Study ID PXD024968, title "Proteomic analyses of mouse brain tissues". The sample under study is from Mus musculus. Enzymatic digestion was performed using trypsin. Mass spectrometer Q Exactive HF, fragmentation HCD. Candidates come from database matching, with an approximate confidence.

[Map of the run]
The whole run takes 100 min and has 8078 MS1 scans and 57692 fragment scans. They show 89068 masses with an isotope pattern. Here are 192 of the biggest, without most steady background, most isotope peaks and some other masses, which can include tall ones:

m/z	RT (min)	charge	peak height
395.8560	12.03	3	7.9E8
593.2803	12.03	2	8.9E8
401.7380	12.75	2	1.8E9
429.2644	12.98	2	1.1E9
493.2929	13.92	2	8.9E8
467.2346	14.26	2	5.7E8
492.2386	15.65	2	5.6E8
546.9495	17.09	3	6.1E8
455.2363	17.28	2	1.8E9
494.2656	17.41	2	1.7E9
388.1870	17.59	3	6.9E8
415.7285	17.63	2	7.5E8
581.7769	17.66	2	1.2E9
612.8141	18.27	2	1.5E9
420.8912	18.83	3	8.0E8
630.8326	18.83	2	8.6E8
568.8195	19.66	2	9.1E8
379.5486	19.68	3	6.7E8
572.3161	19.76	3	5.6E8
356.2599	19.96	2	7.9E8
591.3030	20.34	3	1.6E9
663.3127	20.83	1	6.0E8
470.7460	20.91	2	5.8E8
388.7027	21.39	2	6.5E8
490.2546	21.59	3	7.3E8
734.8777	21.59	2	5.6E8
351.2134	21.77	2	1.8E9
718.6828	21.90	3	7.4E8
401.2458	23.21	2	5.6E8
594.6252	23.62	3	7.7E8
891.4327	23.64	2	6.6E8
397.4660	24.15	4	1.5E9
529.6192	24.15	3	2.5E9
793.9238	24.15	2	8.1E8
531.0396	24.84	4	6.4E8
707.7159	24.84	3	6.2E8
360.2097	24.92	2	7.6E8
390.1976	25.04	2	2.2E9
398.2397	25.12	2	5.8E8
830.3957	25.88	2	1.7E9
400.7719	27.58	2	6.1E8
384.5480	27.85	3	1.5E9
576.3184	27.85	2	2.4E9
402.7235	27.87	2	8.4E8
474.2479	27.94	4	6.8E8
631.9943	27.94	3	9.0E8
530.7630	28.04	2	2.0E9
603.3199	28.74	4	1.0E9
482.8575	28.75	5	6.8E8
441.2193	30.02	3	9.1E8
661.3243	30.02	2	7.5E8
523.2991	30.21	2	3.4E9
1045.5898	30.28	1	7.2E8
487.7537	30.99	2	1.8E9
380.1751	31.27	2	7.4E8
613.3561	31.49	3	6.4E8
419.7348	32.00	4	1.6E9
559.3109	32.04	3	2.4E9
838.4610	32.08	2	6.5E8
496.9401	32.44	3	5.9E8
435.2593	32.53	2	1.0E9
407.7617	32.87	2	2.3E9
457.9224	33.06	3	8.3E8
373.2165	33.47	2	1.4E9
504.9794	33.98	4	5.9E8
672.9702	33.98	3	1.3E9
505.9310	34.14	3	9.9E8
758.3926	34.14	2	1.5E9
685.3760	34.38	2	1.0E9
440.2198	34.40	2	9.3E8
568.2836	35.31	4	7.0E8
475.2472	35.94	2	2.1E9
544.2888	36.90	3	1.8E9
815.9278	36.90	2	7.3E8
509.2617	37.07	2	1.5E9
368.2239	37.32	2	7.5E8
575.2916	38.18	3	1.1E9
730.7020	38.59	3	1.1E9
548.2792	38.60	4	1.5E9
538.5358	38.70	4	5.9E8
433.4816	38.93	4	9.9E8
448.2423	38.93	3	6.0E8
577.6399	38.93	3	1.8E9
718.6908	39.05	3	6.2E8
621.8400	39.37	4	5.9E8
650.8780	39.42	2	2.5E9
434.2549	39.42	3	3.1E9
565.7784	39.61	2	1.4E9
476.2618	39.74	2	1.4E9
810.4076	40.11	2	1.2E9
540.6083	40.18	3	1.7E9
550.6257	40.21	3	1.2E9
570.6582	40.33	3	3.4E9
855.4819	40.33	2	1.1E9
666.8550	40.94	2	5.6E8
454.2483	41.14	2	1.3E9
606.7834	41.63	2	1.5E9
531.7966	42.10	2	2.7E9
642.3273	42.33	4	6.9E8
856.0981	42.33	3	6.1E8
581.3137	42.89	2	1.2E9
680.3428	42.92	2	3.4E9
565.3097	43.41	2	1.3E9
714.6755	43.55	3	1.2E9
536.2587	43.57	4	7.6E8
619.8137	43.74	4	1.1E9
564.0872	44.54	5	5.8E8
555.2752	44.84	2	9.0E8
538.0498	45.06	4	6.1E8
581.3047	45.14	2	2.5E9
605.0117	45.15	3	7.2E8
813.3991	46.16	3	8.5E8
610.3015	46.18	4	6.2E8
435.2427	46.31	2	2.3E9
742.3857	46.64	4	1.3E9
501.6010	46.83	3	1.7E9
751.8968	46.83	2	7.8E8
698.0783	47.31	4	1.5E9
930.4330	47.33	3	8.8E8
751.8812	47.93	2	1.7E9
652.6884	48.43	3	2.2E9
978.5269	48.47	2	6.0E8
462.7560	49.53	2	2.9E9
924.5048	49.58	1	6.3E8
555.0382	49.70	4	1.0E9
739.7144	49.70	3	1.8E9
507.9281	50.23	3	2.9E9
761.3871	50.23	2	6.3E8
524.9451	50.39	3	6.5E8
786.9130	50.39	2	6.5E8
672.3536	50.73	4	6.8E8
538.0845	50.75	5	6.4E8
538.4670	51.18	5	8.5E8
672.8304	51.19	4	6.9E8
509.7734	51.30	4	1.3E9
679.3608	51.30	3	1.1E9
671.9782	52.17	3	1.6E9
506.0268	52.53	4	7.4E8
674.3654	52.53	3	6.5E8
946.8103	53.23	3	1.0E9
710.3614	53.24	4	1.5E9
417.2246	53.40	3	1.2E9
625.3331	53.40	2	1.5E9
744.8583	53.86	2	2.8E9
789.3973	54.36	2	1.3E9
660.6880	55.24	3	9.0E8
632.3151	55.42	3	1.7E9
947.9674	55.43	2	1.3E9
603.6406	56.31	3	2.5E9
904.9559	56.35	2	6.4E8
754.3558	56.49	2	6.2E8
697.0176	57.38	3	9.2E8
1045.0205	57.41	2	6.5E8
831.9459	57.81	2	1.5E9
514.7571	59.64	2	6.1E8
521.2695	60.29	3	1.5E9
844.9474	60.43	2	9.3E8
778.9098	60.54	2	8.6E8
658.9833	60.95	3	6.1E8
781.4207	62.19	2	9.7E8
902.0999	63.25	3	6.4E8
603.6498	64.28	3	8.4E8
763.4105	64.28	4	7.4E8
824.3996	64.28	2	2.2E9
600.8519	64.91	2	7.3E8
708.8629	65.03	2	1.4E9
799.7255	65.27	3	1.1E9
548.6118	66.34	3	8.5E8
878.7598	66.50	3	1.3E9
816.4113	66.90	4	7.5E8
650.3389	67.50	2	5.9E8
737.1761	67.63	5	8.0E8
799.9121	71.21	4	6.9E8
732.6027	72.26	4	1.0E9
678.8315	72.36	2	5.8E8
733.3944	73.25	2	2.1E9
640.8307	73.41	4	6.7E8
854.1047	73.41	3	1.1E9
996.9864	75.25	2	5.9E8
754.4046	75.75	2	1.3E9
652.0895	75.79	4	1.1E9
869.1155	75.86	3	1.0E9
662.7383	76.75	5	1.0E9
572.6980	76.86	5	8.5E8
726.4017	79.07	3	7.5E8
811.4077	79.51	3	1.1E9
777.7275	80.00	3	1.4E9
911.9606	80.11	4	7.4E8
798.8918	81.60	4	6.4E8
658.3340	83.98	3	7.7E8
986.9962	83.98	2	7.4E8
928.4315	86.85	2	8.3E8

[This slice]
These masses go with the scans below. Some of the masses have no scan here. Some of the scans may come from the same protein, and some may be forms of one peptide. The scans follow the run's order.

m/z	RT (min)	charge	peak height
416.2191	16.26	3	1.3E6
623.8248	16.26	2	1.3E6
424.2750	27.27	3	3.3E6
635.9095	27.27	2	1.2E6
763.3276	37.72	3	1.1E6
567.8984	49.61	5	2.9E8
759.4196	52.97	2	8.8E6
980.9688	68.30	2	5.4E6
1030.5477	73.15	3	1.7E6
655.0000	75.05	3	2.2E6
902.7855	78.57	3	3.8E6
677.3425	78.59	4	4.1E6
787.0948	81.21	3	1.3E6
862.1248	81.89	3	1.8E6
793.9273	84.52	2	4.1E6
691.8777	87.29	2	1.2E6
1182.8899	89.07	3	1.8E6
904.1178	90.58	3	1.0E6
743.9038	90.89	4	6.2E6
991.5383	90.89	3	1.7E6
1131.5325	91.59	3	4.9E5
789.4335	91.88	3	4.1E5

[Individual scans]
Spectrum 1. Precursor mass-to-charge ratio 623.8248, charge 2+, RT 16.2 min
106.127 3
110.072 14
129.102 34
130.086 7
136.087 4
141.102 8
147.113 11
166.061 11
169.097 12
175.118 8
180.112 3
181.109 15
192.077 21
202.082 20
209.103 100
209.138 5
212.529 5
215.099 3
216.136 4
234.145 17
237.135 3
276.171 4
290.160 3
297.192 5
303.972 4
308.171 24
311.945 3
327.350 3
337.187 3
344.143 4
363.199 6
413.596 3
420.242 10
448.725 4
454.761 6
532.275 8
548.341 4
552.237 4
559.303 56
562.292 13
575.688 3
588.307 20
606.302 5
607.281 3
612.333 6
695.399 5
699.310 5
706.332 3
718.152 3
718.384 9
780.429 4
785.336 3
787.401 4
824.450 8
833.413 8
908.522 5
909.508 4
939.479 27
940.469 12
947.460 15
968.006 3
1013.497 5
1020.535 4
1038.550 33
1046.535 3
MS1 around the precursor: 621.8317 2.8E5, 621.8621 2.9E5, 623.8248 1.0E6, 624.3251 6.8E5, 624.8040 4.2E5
Leading candidate: AHVDEFKSVSK
Estimated probability: 0.99
Interpreted peaks: 110.072 immonium H | 129.102 y(1)-H2O | 130.086 y(1)-NH3 | 147.113 y(1) | 181.109 a(2) | 209.103 b(2) | 209.138 HV-CO internal | 216.136 y(2)-H2O | 234.145 y(2) | 237.135 HV internal | 276.171 FK internal | 290.160 b(3)-H2O | 308.171 b(3) | 344.143 VDE internal | 420.242 y(4) | 548.341 y(5) | 552.237 b(5) | 588.307 y(10)(2+) | 695.399 y(6) | 699.310 b(6) | 824.450 y(7) | 939.479 y(8) | 1013.497 b(9) | 1020.535 y(9)-H2O | 1038.550 y(9)
Likely interfering peptide: SNVNDGVAQSTR/2 at m/z 624.30, with 175.118 y(1) | 202.082 b(2) | 363.199 y(3) | 562.292 y(5) | 718.384 y(7) | 833.413 y(8)

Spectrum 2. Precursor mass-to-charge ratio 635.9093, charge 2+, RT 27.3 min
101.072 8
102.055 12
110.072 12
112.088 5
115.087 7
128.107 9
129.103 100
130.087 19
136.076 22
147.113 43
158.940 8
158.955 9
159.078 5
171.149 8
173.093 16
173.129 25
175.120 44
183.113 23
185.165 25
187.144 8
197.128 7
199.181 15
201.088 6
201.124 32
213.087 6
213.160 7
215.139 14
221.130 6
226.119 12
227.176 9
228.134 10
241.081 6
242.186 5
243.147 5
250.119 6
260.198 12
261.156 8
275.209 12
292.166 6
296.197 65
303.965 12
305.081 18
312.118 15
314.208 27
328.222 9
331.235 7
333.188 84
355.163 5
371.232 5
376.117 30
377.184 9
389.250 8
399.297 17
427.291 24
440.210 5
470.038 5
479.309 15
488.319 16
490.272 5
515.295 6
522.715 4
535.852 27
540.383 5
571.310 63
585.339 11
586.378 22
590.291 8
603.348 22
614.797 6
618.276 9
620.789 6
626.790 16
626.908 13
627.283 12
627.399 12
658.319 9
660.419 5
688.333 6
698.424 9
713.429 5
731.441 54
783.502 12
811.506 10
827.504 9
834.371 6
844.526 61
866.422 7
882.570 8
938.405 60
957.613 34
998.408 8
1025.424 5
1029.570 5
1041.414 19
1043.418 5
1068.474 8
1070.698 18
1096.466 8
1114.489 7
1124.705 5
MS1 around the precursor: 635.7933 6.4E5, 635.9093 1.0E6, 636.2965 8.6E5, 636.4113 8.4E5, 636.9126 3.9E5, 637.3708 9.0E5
Leading candidate: VTLLIKDVNKK
Estimated probability: 0.99
Interpreted peaks: 129.103 y(1)-H2O | 130.087 y(1)-NH3 | 147.113 y(1) | 173.129 a(2) | 183.113 b(2)-H2O | 201.124 b(2) | 275.209 y(2) | 296.197 b(3)-H2O | 314.208 b(3) | 328.222 TLL internal | 389.250 y(3) | 399.297 a(4) | 427.291 b(4) | 479.309 y(8)(2+) | 488.319 y(4) | 535.852 y(9)(2+) | 540.383 b(5) | 585.339 y(5)-H2O | 586.378 y(10)(2+) | 603.348 y(5) | 626.908 prec-H2O(2+) | 627.399 prec-NH3(2+) | 713.429 y(6)-H2O | 731.441 y(6) | 783.502 b(7) | 827.504 y(7)-NH3 | 844.526 y(7) | 882.570 b(8) | 957.613 y(8) | 1070.698 y(9) | 1124.705 b(10)

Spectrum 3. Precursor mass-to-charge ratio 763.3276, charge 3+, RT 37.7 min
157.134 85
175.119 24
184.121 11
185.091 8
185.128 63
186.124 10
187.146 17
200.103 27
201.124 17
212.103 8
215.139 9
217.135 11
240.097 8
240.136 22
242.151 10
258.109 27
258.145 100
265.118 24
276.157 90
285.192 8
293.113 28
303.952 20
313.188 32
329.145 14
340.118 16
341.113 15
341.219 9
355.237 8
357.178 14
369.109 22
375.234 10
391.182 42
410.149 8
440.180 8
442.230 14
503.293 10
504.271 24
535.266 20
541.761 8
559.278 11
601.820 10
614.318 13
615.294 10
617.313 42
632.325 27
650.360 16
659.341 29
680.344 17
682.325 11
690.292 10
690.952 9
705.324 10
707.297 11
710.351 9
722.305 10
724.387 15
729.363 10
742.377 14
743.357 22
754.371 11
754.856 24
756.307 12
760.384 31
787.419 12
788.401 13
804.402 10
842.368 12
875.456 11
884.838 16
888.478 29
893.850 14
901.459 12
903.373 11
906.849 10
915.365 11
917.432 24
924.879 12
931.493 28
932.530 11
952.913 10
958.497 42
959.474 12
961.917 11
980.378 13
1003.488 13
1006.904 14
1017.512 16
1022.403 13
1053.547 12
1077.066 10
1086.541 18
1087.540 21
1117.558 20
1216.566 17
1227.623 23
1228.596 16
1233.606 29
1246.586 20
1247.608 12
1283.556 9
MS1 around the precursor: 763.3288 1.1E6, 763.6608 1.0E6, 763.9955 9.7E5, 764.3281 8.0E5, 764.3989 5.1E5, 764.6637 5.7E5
Leading candidate: unknown

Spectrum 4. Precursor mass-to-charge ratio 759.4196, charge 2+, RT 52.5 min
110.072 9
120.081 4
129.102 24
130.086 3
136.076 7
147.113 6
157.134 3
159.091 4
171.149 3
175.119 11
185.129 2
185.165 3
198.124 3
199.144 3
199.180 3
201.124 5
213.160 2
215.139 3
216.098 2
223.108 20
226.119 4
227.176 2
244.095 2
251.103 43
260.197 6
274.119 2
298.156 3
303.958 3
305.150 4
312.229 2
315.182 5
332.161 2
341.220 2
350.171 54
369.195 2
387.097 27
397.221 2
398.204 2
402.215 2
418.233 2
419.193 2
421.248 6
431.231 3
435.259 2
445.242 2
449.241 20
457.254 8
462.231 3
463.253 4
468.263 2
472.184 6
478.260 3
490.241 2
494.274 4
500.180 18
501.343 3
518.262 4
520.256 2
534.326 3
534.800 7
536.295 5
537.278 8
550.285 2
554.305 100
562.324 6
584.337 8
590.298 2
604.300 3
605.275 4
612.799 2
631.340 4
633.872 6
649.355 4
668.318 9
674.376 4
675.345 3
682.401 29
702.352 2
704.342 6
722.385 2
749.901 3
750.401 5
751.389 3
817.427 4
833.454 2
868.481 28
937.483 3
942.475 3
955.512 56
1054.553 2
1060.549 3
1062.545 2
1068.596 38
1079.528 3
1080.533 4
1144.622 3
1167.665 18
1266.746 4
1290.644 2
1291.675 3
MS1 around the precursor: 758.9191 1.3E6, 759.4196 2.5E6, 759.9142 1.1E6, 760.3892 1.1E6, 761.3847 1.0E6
Leading candidate: unknown
Some peaks fit a peptide that may have been co-isolated: SYVVLSWKPPGQR/2 at m/z 758.92, with 175.119 y(1) | 251.103 b(2) | 350.171 b(3) | 449.241 b(4) | 457.254 y(4) | 554.305 y(5) | 562.324 b(5) | 649.355 b(6) | 682.401 y(6) | 868.481 y(7) | 955.512 y(8) | 1068.596 y(9) | 1167.665 y(10)

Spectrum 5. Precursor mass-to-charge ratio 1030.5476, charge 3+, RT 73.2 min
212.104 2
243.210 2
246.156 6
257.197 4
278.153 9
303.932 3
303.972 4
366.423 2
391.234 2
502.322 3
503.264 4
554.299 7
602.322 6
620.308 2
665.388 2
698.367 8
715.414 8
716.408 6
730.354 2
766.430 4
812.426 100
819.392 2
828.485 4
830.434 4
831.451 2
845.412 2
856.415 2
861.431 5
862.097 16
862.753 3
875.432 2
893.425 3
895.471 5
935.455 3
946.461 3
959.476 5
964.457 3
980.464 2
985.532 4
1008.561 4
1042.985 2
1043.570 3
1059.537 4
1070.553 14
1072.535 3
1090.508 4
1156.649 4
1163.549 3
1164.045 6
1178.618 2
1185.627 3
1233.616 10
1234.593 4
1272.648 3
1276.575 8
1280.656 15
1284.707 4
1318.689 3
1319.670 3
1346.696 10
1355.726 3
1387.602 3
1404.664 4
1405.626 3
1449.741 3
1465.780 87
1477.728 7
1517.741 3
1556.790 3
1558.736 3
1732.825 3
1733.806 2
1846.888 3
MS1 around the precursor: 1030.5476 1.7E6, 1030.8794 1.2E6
Leading candidate: unidentified

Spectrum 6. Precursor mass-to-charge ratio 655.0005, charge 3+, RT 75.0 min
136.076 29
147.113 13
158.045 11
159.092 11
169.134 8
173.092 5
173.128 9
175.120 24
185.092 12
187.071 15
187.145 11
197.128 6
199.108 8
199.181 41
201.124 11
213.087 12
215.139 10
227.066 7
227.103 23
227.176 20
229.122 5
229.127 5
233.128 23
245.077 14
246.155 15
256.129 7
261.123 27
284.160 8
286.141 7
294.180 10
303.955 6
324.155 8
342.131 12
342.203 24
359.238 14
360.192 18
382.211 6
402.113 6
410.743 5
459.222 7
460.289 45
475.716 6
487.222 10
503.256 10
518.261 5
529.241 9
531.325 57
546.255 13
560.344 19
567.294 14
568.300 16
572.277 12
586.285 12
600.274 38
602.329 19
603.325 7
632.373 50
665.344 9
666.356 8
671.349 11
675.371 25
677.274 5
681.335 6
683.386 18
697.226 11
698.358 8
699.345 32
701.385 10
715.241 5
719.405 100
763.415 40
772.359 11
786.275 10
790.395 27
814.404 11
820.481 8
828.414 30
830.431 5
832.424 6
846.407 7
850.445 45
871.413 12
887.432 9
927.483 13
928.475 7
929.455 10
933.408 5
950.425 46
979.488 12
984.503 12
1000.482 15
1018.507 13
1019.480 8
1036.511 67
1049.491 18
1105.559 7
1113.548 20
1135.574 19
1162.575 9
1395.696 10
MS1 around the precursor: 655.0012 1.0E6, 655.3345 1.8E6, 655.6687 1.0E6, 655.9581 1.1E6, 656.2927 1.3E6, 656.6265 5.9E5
Leading candidate: LLDPEPYVGEMSTATLAR
Estimated probability: 0.99
Interpreted peaks: 136.076 immonium Y | 173.092 TA internal | 175.120 y(1) | 185.092 DP-CO internal | 187.071 GE internal | 187.145 TL-CO internal | 197.128 TL-H2O internal | 199.108 PE-CO internal | 199.181 a(2) | 213.087 DP internal | 215.139 TL internal | 227.103 PE internal | 227.176 b(2) | 229.127 y(2)-NH3 | 233.128 PY-CO internal | 246.155 y(2) | 261.123 PY internal | 286.141 VGE internal | 324.155 PEP internal | 342.131 DPE internal | 342.203 b(3) | 359.238 y(3) | 360.192 PYV internal | 460.289 y(4) | 487.222 PEPY internal | 531.325 y(5) | 546.255 PYVGE internal | 568.300 b(5) | 586.285 PEPYV internal | 632.373 y(6) | 698.358 y(13)(2+) | 719.405 y(7) | 828.414 b(7) | 850.445 y(8) | 927.483 b(8) | 979.488 y(9) | 984.503 b(9) | 1018.507 y(10)-H2O | 1019.480 y(10)-NH3 | 1036.511 y(10) | 1113.548 b(10) | 1135.574 y(11) | 1395.696 y(13)

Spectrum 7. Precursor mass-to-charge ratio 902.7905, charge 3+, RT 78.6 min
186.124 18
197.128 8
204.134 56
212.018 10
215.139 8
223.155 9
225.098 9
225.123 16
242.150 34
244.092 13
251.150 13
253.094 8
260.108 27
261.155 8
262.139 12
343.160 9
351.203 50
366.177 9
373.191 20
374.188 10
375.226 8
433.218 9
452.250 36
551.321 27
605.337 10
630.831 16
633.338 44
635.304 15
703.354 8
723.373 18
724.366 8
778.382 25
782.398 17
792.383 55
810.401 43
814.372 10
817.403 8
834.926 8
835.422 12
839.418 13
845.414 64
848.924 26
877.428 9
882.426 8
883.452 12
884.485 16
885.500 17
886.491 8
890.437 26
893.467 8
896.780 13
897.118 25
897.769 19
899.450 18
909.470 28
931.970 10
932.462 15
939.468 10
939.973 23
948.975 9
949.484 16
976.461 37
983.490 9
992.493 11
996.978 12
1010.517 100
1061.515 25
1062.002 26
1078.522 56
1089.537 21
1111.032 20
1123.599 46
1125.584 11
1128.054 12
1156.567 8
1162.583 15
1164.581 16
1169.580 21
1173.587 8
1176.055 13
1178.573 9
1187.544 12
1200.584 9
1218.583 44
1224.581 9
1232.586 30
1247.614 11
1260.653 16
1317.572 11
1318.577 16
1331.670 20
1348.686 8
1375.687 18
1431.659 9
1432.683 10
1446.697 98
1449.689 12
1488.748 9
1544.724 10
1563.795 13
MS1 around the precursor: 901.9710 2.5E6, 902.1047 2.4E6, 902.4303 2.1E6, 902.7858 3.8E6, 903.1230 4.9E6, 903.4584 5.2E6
Leading candidate: RFESIPDMLELDHLTVSGDVTFGK
Estimated probability: 0.99
Interpreted peaks: 186.124 y(2)-H2O | 197.128 LT-H2O internal | 204.134 y(2) | 215.139 LT internal | 223.155 HL-CO internal | 225.098 DH-CO internal | 251.150 HL internal | 253.094 DH internal | 351.203 y(3) | 366.177 LDH internal | 433.218 b(3) | 452.250 y(4) | 551.321 y(5) | 605.337 a(5) | 630.831 y(12)(2+) | 633.338 b(5) | 723.373 y(7) | 792.383 b(13)(2+) | 810.401 y(8) | 845.414 b(7) | 848.924 b(14)(2+) | 890.437 b(15)-H2O(2+) | 896.780 prec-H2O(3+) | 897.118 prec-NH3(3+) | 899.450 b(15)(2+) | 909.470 y(9) | 939.973 b(16)-H2O(2+) | 948.975 b(16)(2+) | 949.484 b(16)(2+) M+1 | 976.461 b(8) | 983.490 b(17)-H2O(2+) | 992.493 b(17)(2+) | 1010.517 y(10) | 1078.522 b(19)(2+) | 1089.537 b(9) | 1123.599 y(11) | 1128.054 b(20)(2+) | 1169.580 b(21)-H2O(2+) | 1178.573 b(21)(2+) | 1200.584 b(10)-H2O | 1218.583 b(10) | 1260.653 y(12) | 1331.670 b(11) | 1375.687 y(13) | 1446.697 b(12)

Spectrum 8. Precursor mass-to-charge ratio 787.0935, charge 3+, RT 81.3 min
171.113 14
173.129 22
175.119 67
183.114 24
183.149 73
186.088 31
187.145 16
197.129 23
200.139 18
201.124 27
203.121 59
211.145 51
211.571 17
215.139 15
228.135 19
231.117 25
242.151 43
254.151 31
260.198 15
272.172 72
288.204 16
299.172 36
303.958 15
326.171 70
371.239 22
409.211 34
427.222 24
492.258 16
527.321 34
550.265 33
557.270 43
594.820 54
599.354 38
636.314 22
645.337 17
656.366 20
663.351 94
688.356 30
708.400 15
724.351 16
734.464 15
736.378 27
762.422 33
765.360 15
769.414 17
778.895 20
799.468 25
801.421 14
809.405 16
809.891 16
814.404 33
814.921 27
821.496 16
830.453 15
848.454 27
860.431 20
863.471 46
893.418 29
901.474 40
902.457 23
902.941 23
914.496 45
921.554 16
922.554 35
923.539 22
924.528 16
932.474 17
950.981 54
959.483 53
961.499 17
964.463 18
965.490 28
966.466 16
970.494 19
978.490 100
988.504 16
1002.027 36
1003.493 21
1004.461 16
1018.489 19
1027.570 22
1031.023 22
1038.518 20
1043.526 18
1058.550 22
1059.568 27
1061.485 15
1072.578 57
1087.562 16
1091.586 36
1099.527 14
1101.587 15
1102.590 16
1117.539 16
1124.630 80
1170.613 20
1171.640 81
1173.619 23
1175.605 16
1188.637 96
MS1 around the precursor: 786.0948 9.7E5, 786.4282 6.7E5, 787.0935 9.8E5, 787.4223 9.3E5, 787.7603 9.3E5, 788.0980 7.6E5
Leading candidate: LSAIMEKGELVPLDTVLDM[Oxidation]LR
Estimated probability: 0.99
Interpreted peaks: 173.129 a(2) | 175.119 y(1) | 183.114 b(2)-H2O | 201.124 b(2) | 254.151 b(3)-H2O | 288.204 y(2) | 326.171 PLD internal | 371.239 y(3)-CH4SO | 427.222 PLDT internal | 550.265 y(4) | 594.820 y(10)(2+) | 599.354 y(5)-CH4SO | 645.337 b(6) | 663.351 y(5) | 762.422 y(6) | 799.468 y(7)-CH4SO | 830.453 b(8) | 863.471 y(7) | 914.496 y(8)-CH4SO | 959.483 b(9) | 978.490 y(8) | 1072.578 b(10) | 1091.586 y(9) | 1124.630 y(10)-CH4SO | 1170.613 y(10)-H2O | 1171.640 b(11) | 1188.637 y(10)

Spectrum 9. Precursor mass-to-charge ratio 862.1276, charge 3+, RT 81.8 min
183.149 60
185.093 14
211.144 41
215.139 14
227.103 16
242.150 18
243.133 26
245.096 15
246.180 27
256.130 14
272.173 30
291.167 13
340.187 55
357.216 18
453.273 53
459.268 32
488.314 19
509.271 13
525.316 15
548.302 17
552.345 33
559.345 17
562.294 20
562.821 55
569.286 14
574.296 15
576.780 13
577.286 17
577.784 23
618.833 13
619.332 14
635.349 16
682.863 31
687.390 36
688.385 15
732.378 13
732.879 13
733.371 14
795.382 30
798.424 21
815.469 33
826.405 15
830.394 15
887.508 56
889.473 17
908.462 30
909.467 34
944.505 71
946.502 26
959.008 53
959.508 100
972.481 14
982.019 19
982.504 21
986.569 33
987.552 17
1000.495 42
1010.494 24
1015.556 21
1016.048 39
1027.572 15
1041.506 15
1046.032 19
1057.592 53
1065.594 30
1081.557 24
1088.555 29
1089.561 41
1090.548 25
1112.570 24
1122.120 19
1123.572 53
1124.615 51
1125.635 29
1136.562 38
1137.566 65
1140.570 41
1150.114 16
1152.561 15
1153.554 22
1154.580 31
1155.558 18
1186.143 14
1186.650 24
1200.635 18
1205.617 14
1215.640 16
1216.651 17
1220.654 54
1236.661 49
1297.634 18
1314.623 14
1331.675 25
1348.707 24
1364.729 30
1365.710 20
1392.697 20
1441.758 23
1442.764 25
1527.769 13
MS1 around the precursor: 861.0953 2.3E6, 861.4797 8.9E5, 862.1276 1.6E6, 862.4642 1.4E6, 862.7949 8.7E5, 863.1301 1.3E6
Leading candidate: SPTGPLDRDALLQYLEQQALEVK
Estimated probability: 0.99
Interpreted peaks: 185.093 b(2) | 246.180 y(2) | 256.130 PTG internal | 357.216 y(3)-H2O | 488.314 y(4) | 559.345 y(5) | 562.294 b(11)(2+) | 618.833 b(12)(2+) | 619.332 b(12)(2+) M+1 | 682.863 b(13)(2+) | 687.390 y(6) | 798.424 y(7)-NH3 | 815.469 y(7) | 944.505 y(8) | 959.008 y(16)(2+) | 959.508 y(16)(2+) M+1 | 1010.494 b(10) | 1057.592 y(9) | 1123.572 b(11) | 1150.114 y(20)(2+) | 1200.635 y(21)(2+) | 1220.654 y(10) | 1236.661 b(12) | 1331.675 y(11)-NH3 | 1348.707 y(11) | 1364.729 b(13) | 1527.769 b(14)

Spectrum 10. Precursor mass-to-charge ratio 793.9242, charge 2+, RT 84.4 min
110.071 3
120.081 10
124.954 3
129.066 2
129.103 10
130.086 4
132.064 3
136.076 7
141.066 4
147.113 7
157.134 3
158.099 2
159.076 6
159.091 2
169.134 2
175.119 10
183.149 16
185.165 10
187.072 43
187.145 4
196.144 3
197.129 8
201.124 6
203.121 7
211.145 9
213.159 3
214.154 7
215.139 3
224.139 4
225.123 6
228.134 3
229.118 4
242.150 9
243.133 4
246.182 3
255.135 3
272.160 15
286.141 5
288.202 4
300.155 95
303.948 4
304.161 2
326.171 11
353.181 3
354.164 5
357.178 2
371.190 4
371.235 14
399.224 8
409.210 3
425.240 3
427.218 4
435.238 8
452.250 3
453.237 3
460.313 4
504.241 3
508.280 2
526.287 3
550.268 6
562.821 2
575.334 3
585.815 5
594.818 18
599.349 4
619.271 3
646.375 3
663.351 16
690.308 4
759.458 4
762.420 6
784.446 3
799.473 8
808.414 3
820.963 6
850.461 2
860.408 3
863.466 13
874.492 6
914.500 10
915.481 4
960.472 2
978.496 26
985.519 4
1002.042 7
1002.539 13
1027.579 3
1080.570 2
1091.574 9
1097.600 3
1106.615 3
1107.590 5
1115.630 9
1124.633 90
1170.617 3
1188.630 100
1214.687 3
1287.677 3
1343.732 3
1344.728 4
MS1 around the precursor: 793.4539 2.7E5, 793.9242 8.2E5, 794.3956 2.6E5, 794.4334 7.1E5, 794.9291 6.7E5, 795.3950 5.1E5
Compared with scan 8, this peptide measures about 772.42 Da lighter. The peaks in common include that scan's y(4), y(5), y(6), y(7), y(8), y(9), y(10) and y(10)(2+). Moved by the same mass: scan 8's b(10) to 300.155 (b(3) here), b(11) to 399.224 (b(4) here).
Leading candidate: GELVPLDTVLDM[Oxidation]LR
Estimated probability: 0.99
Interpreted peaks: 159.076 a(2) | 169.134 VP-CO internal | 175.119 y(1) | 183.149 PL-CO internal | 185.165 LV-CO internal | 187.072 b(2) | 197.129 VP internal | 201.124 TV internal | 211.145 PL internal | 213.159 LV internal | 215.139 EL-CO internal | 225.123 EL-H2O internal | 229.118 LD internal | 243.133 EL internal | 272.160 a(3) | 288.202 y(2) | 300.155 b(3) | 326.171 PLD internal | 399.224 b(4) | 425.240 VPLD internal | 427.218 PLDT internal | 435.238 y(3) | 526.287 PLDTV internal | 550.268 y(4) | 562.821 y(10)-CH4SO(2+) | 585.815 y(10)-H2O(2+) | 594.818 y(10)(2+) | 599.349 y(5)-CH4SO | 663.351 y(5) | 762.420 y(6) | 799.473 y(7)-CH4SO | 863.466 y(7) | 914.500 y(8)-CH4SO | 978.496 y(8) | 1027.579 y(9)-CH4SO | 1091.574 y(9) | 1124.633 y(10)-CH4SO | 1170.617 y(10)-H2O | 1188.630 y(10)

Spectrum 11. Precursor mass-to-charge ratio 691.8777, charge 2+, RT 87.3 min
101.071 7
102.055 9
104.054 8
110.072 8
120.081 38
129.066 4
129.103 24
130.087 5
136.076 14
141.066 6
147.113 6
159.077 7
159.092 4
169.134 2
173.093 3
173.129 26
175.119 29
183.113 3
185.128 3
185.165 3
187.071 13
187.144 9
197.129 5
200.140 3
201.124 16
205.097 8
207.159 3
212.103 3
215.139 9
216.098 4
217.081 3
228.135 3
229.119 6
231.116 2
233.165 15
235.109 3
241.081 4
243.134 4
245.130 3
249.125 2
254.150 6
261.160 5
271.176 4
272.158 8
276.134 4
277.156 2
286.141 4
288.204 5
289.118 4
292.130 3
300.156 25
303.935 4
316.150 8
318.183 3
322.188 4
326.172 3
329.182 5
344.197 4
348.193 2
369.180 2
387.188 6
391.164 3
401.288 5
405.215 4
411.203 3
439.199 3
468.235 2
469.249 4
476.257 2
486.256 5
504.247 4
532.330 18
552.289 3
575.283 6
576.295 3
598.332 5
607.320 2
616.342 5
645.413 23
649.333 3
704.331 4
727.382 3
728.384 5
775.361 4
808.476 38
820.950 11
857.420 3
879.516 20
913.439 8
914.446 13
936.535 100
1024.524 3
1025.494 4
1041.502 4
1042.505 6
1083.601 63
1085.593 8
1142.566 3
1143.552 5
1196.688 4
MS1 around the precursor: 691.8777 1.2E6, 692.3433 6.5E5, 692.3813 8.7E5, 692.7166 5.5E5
Leading candidate: ADIFGAYIMLLR
Estimated probability: 0.99
Interpreted peaks: 101.071 GA-CO internal | 104.054 immonium M | 120.081 immonium F | 129.066 GA internal | 136.076 immonium Y | 159.077 a(2) | 175.119 y(1) | 187.071 b(2) | 205.097 FG internal | 229.119 DI internal | 233.165 IF-CO internal | 235.109 AY internal | 245.130 IM internal | 261.160 IF internal | 271.176 y(2)-NH3 | 272.158 a(3) | 276.134 FGA internal | 277.156 YI internal | 288.204 y(2) | 292.130 GAY internal | 300.156 b(3) | 318.183 IFG internal | 348.193 AYI internal | 401.288 y(3) | 405.215 GAYI internal | 439.199 FGAY internal | 504.247 b(5) | 532.330 y(4) | 575.283 b(6) | 645.413 y(5) | 808.476 y(6) | 879.516 y(7) | 936.535 y(8) | 1083.601 y(9) | 1196.688 y(10)
Likely interfering peptide: SLDAVITNLTQGEEYLFR/3 at m/z 690.36, with 201.124 b(2) | 316.150 b(3) | 322.188 y(2) | 387.188 b(4) | 486.256 b(5) | 598.332 y(4) | 727.382 y(5) | 913.439 y(7) | 1041.502 y(8)

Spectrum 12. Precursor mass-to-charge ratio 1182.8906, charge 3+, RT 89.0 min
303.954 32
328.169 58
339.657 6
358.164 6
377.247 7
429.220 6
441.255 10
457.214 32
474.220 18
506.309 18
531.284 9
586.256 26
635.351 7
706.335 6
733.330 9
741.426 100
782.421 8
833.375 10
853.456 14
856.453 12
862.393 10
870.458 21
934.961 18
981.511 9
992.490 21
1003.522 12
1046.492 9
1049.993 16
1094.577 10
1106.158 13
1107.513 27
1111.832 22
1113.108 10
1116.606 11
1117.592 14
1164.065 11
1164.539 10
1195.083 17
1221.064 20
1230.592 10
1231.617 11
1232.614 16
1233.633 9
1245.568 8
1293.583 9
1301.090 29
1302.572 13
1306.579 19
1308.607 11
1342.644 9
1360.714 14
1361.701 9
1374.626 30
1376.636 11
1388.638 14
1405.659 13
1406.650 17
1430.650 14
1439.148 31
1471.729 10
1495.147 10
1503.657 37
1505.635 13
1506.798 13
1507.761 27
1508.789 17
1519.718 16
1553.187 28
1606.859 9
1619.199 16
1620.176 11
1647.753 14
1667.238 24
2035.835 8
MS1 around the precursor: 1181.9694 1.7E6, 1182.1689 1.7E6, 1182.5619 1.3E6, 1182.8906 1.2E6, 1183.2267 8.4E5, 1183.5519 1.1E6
Leading candidate: LVPMVEEFC[Carbamidomethyl]NLDDDELRESC[Carbamidomethyl]LQAFEAFLR via the M+1 peak
Estimated probability: 0.99
Interpreted peaks: 328.169 VPM internal | 358.164 VEE internal | 441.255 b(4) | 457.214 PMVE internal | 506.309 y(4) | 586.256 PMVEE internal | 635.351 y(5) | 782.421 y(6) | 853.456 y(7) | 870.458 y(14)(2+) | 934.961 y(15)(2+) | 981.511 y(8) | 992.490 y(16)(2+) | 1049.993 y(17)(2+) | 1107.513 y(18)(2+) | 1111.832 y(27)(3+) | 1164.065 y(19)(2+) | 1221.064 y(20)(2+) | 1301.090 y(21)(2+) | 1374.626 y(22)(2+) | 1430.650 b(12)-NH3 | 1439.148 y(23)(2+) | 1495.147 y(24)-NH3(2+) | 1503.657 y(24)(2+) | 1553.187 y(25)(2+) | 1667.238 y(27)(2+)

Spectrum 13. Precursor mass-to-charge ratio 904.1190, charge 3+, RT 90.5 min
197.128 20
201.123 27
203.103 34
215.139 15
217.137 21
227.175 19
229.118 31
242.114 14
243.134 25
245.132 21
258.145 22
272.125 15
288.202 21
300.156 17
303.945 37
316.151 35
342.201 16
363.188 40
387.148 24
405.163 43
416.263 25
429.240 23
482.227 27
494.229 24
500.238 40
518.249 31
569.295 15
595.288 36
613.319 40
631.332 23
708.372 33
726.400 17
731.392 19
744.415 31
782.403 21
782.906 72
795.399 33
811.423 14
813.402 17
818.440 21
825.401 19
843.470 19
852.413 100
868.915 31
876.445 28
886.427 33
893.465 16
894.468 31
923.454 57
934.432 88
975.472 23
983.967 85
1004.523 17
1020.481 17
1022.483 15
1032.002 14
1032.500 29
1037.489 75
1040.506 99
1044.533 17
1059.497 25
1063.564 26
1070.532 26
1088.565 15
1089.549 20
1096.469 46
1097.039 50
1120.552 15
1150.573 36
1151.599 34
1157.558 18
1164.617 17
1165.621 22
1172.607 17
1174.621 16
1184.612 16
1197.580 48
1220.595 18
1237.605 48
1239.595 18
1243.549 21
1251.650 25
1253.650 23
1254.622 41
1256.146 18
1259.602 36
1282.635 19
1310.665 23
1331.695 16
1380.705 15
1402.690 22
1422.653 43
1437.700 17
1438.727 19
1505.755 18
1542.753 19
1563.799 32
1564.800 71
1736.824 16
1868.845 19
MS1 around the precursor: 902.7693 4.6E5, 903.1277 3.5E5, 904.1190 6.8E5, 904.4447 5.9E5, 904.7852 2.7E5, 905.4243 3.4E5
Leading candidate: unassigned

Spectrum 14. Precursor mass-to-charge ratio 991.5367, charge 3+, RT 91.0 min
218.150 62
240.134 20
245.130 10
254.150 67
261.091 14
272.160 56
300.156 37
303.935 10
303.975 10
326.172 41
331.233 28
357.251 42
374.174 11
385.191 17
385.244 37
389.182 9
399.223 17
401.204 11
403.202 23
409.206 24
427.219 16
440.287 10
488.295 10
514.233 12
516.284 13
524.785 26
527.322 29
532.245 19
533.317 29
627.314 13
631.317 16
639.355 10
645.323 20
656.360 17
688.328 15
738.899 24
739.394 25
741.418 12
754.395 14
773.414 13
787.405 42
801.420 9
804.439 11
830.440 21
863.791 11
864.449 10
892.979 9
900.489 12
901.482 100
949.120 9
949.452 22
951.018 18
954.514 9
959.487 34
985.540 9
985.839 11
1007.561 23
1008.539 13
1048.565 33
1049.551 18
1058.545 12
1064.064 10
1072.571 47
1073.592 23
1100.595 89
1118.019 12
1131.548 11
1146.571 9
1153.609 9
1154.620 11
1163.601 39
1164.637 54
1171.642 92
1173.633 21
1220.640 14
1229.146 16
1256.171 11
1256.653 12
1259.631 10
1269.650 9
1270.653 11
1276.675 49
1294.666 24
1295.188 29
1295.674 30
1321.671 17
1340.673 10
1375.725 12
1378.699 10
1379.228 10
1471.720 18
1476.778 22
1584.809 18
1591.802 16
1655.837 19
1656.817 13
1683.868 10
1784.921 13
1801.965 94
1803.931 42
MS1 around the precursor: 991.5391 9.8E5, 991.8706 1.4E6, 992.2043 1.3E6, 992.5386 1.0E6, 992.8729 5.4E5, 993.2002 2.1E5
Against scan 8, the neutral mass is about 613.33 Da heavier. Recurring here: that scan's b(6), b(8), b(9), b(10) and b(11). Moved by the same mass: that scan's y(4) to 1163.601 (y(10) here), y(5) to 1276.675 (y(11) here), y(6) to 1375.725 (y(12) here), y(7) to 1476.778 (y(13) here), y(8) to 1591.802 (y(14) here).
Leading candidate: LSAIMEKGELVPLDTVLDMLRDAMLAK
Estimated probability: 0.99
Interpreted peaks: 218.150 y(2) | 245.130 IM internal | 254.150 b(3)-H2O | 261.091 ME internal | 272.160 b(3) | 300.156 GEL internal | 326.172 PLD internal | 331.233 y(3) | 357.251 a(4) | 374.174 IME internal | 385.244 b(4) | 389.182 MEK internal | 399.223 GELV internal | 403.202 SAIM internal | 427.219 PLDT internal | 516.284 b(5) | 524.785 y(9)(2+) | 533.317 y(5) | 627.314 b(6)-H2O | 631.317 y(6)-NH3 | 645.323 b(6) | 738.899 y(13)(2+) | 739.394 y(13)(2+) M+1 | 773.414 b(7) | 787.405 y(7)-NH3 | 804.439 y(7) | 830.440 b(8) | 892.979 y(16)-NH3(2+) | 900.489 y(8)-NH3 | 901.482 y(16)(2+) | 951.018 y(17)(2+) | 954.514 b(18)-NH3(2+) | 959.487 b(9) | 985.540 prec-H2O(3+) | 985.839 prec-NH3(3+) | 1007.561 y(18)(2+) | 1048.565 y(9) | 1072.571 b(10) | 1100.595 y(20)(2+) | 1146.571 y(10)-NH3 | 1153.609 b(11)-H2O | 1154.620 b(11)-NH3 | 1163.601 y(10) | 1164.637 y(21)(2+) | 1171.642 b(11) | 1220.640 b(22)(2+) | 1229.146 y(22)(2+) | 1256.171 b(23)(2+) | 1259.631 y(11)-NH3 | 1276.675 y(11) | 1294.666 y(23)(2+) | 1321.671 b(24)(2+) | 1375.725 y(12) | 1476.778 y(13) | 1591.802 y(14) | 1784.921 y(16)-NH3 | 1801.965 y(16)

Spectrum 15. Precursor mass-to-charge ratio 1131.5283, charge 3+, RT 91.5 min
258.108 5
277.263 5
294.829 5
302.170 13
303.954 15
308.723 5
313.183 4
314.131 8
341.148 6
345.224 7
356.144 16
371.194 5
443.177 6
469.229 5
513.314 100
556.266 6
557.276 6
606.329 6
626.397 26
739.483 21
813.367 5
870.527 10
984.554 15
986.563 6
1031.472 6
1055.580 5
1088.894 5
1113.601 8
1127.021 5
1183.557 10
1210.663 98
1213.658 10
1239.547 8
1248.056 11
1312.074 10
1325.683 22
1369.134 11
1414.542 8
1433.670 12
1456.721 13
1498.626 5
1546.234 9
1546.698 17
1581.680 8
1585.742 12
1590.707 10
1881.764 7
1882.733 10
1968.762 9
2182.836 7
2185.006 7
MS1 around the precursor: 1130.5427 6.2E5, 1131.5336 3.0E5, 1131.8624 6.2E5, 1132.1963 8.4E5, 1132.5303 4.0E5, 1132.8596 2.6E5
Leading candidate: TLSPEELEQLDC[Carbamidomethyl]ELQEMDPENMLLPAGLR + a sodium ion in place of a proton (+21.982 Da) (site open)
Estimated probability: 0.90
Interpreted peaks: 258.108 EQ internal | 302.170 b(3) | 341.148 PEN internal | 345.224 y(3) | 356.144 PEE internal | 371.194 LEQ internal | 443.177 SPEE internal | 469.229 PEEL internal | 513.314 y(5) | 626.397 y(6) | 739.483 y(7) | 870.527 y(8) | 984.554 y(9) | 1113.601 y(10) | 1127.021 y(19)(2+) | 1183.557 y(20)(2+) | 1210.663 y(11) | 1312.074 y(22)(2+) | 1325.683 y(12) | 1456.721 y(13) | 1546.234 y(26)(2+) | 1585.742 y(14)

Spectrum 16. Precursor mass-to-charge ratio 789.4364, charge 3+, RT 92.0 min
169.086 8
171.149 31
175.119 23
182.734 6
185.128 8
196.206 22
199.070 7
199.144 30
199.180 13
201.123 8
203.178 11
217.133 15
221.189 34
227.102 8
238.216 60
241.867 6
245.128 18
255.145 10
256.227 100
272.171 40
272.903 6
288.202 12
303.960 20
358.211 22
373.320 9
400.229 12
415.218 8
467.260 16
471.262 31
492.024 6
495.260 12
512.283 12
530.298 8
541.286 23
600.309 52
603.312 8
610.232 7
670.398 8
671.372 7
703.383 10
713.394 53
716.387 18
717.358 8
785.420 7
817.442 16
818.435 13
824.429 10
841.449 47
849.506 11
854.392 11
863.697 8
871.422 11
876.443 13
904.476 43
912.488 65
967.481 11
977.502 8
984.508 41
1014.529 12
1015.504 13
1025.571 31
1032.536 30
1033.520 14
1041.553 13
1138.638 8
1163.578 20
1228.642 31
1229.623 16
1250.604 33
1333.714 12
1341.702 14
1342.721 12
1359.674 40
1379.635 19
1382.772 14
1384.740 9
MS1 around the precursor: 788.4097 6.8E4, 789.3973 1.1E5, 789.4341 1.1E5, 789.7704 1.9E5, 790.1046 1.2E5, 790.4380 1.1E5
Leading candidate: VGAGNLPDFLPFLLAQIEAQPR
Estimated probability: 0.99
Interpreted peaks: 175.119 y(1) | 255.145 y(2)-NH3 | 272.171 y(2) | 358.211 FLP internal | 400.229 y(3) | 471.262 y(4) | 495.260 b(6)-NH3 | 512.283 b(6) | 600.309 y(5) | 713.394 y(6) | 717.358 PDFLPF internal | 824.429 y(7)-NH3 | 841.449 y(7) | 854.392 b(9)-NH3 | 871.422 b(9) | 912.488 y(8) | 967.481 b(10)-NH3 | 984.508 b(10) | 1025.571 y(9) | 1041.553 y(18)(2+) | 1138.638 y(10) | 1228.642 b(12) | 1341.702 b(13) | 1382.772 y(12)
Likely interfering peptide: VVESMQSTLDAEIR/2 at m/z 789.40, with 199.144 b(2) | 288.202 y(2) | 415.218 b(4) | 603.312 y(5) | 716.387 y(6) | 817.442 y(7) | 904.476 y(8) | 1032.536 y(9) | 1250.604 y(11) | 1379.635 y(12)

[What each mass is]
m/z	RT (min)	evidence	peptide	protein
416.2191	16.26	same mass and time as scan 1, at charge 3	AHVDEFKSVSK	Ugp2
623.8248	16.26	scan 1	AHVDEFKSVSK	Ugp2
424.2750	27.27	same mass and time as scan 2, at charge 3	VTLLIKDVNKK	Myot
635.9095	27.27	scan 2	VTLLIKDVNKK	Myot
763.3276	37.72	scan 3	unknown	-
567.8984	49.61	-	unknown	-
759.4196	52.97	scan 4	unknown	-
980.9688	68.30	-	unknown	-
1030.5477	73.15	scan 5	unknown	-
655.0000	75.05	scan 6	LLDPEPYVGEMSTATLAR	Cand2
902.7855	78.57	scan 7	RFESIPDMLELDHLTVSGDVTFGK	Ugp2
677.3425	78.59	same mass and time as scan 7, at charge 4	RFESIPDMLELDHLTVSGDVTFGK	Ugp2
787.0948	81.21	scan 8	LSAIMEKGELVPLDTVLDM[Oxidation]LR	Ak1
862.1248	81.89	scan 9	SPTGPLDRDALLQYLEQQALEVK	Tmod4
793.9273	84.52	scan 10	GELVPLDTVLDM[Oxidation]LR	Ak1
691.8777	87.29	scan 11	ADIFGAYIMLLR	Cand2
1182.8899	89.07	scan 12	LVPMVEEFC[Carbamidomethyl]NLDDDELRESC[Carbamidomethyl]LQAFEAFLR via the M+1 peak	Cand2
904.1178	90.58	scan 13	unknown	-
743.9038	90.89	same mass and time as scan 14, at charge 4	LSAIMEKGELVPLDTVLDMLRDAMLAK	Ak1
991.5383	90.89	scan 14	LSAIMEKGELVPLDTVLDMLRDAMLAK	Ak1
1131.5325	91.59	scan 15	TLSPEELEQLDC[Carbamidomethyl]ELQEMDPENMLLPAGLR, carrying a sodium ion in place of a proton (+21.982 Da) at an undetermined site	Tmod4
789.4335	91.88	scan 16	VGAGNLPDFLPFLLAQIEAQPR	Cand2

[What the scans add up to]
- Scans 1 and 7: 2 peptides of UTP--glucose-1-phosphate uridylyltransferase (Ugp2, Q91ZJ5). These scans cover residues 313-323 and 445-468 of its 508 residues.
- Scans 6, 11, 12 and 16: 4 peptides of Cullin-associated NEDD8-dissociated protein 2 (Cand2, Q6ZQ73). These scans cover residues 259-287, 393-404, 559-576 and 887-908 of its 1235 residues.
- Scans 8, 10 and 14: 3 peptides of Adenylate kinase isoenzyme 1 (Ak1, Q9R0Y5). These scans cover residues 57-83 of its 194 residues.
- Scans 9 and 15: 2 peptides of Tropomodulin-4 (Tmod4, Q9JLH8). These scans cover residues 22-50 and 58-80 of its 345 residues.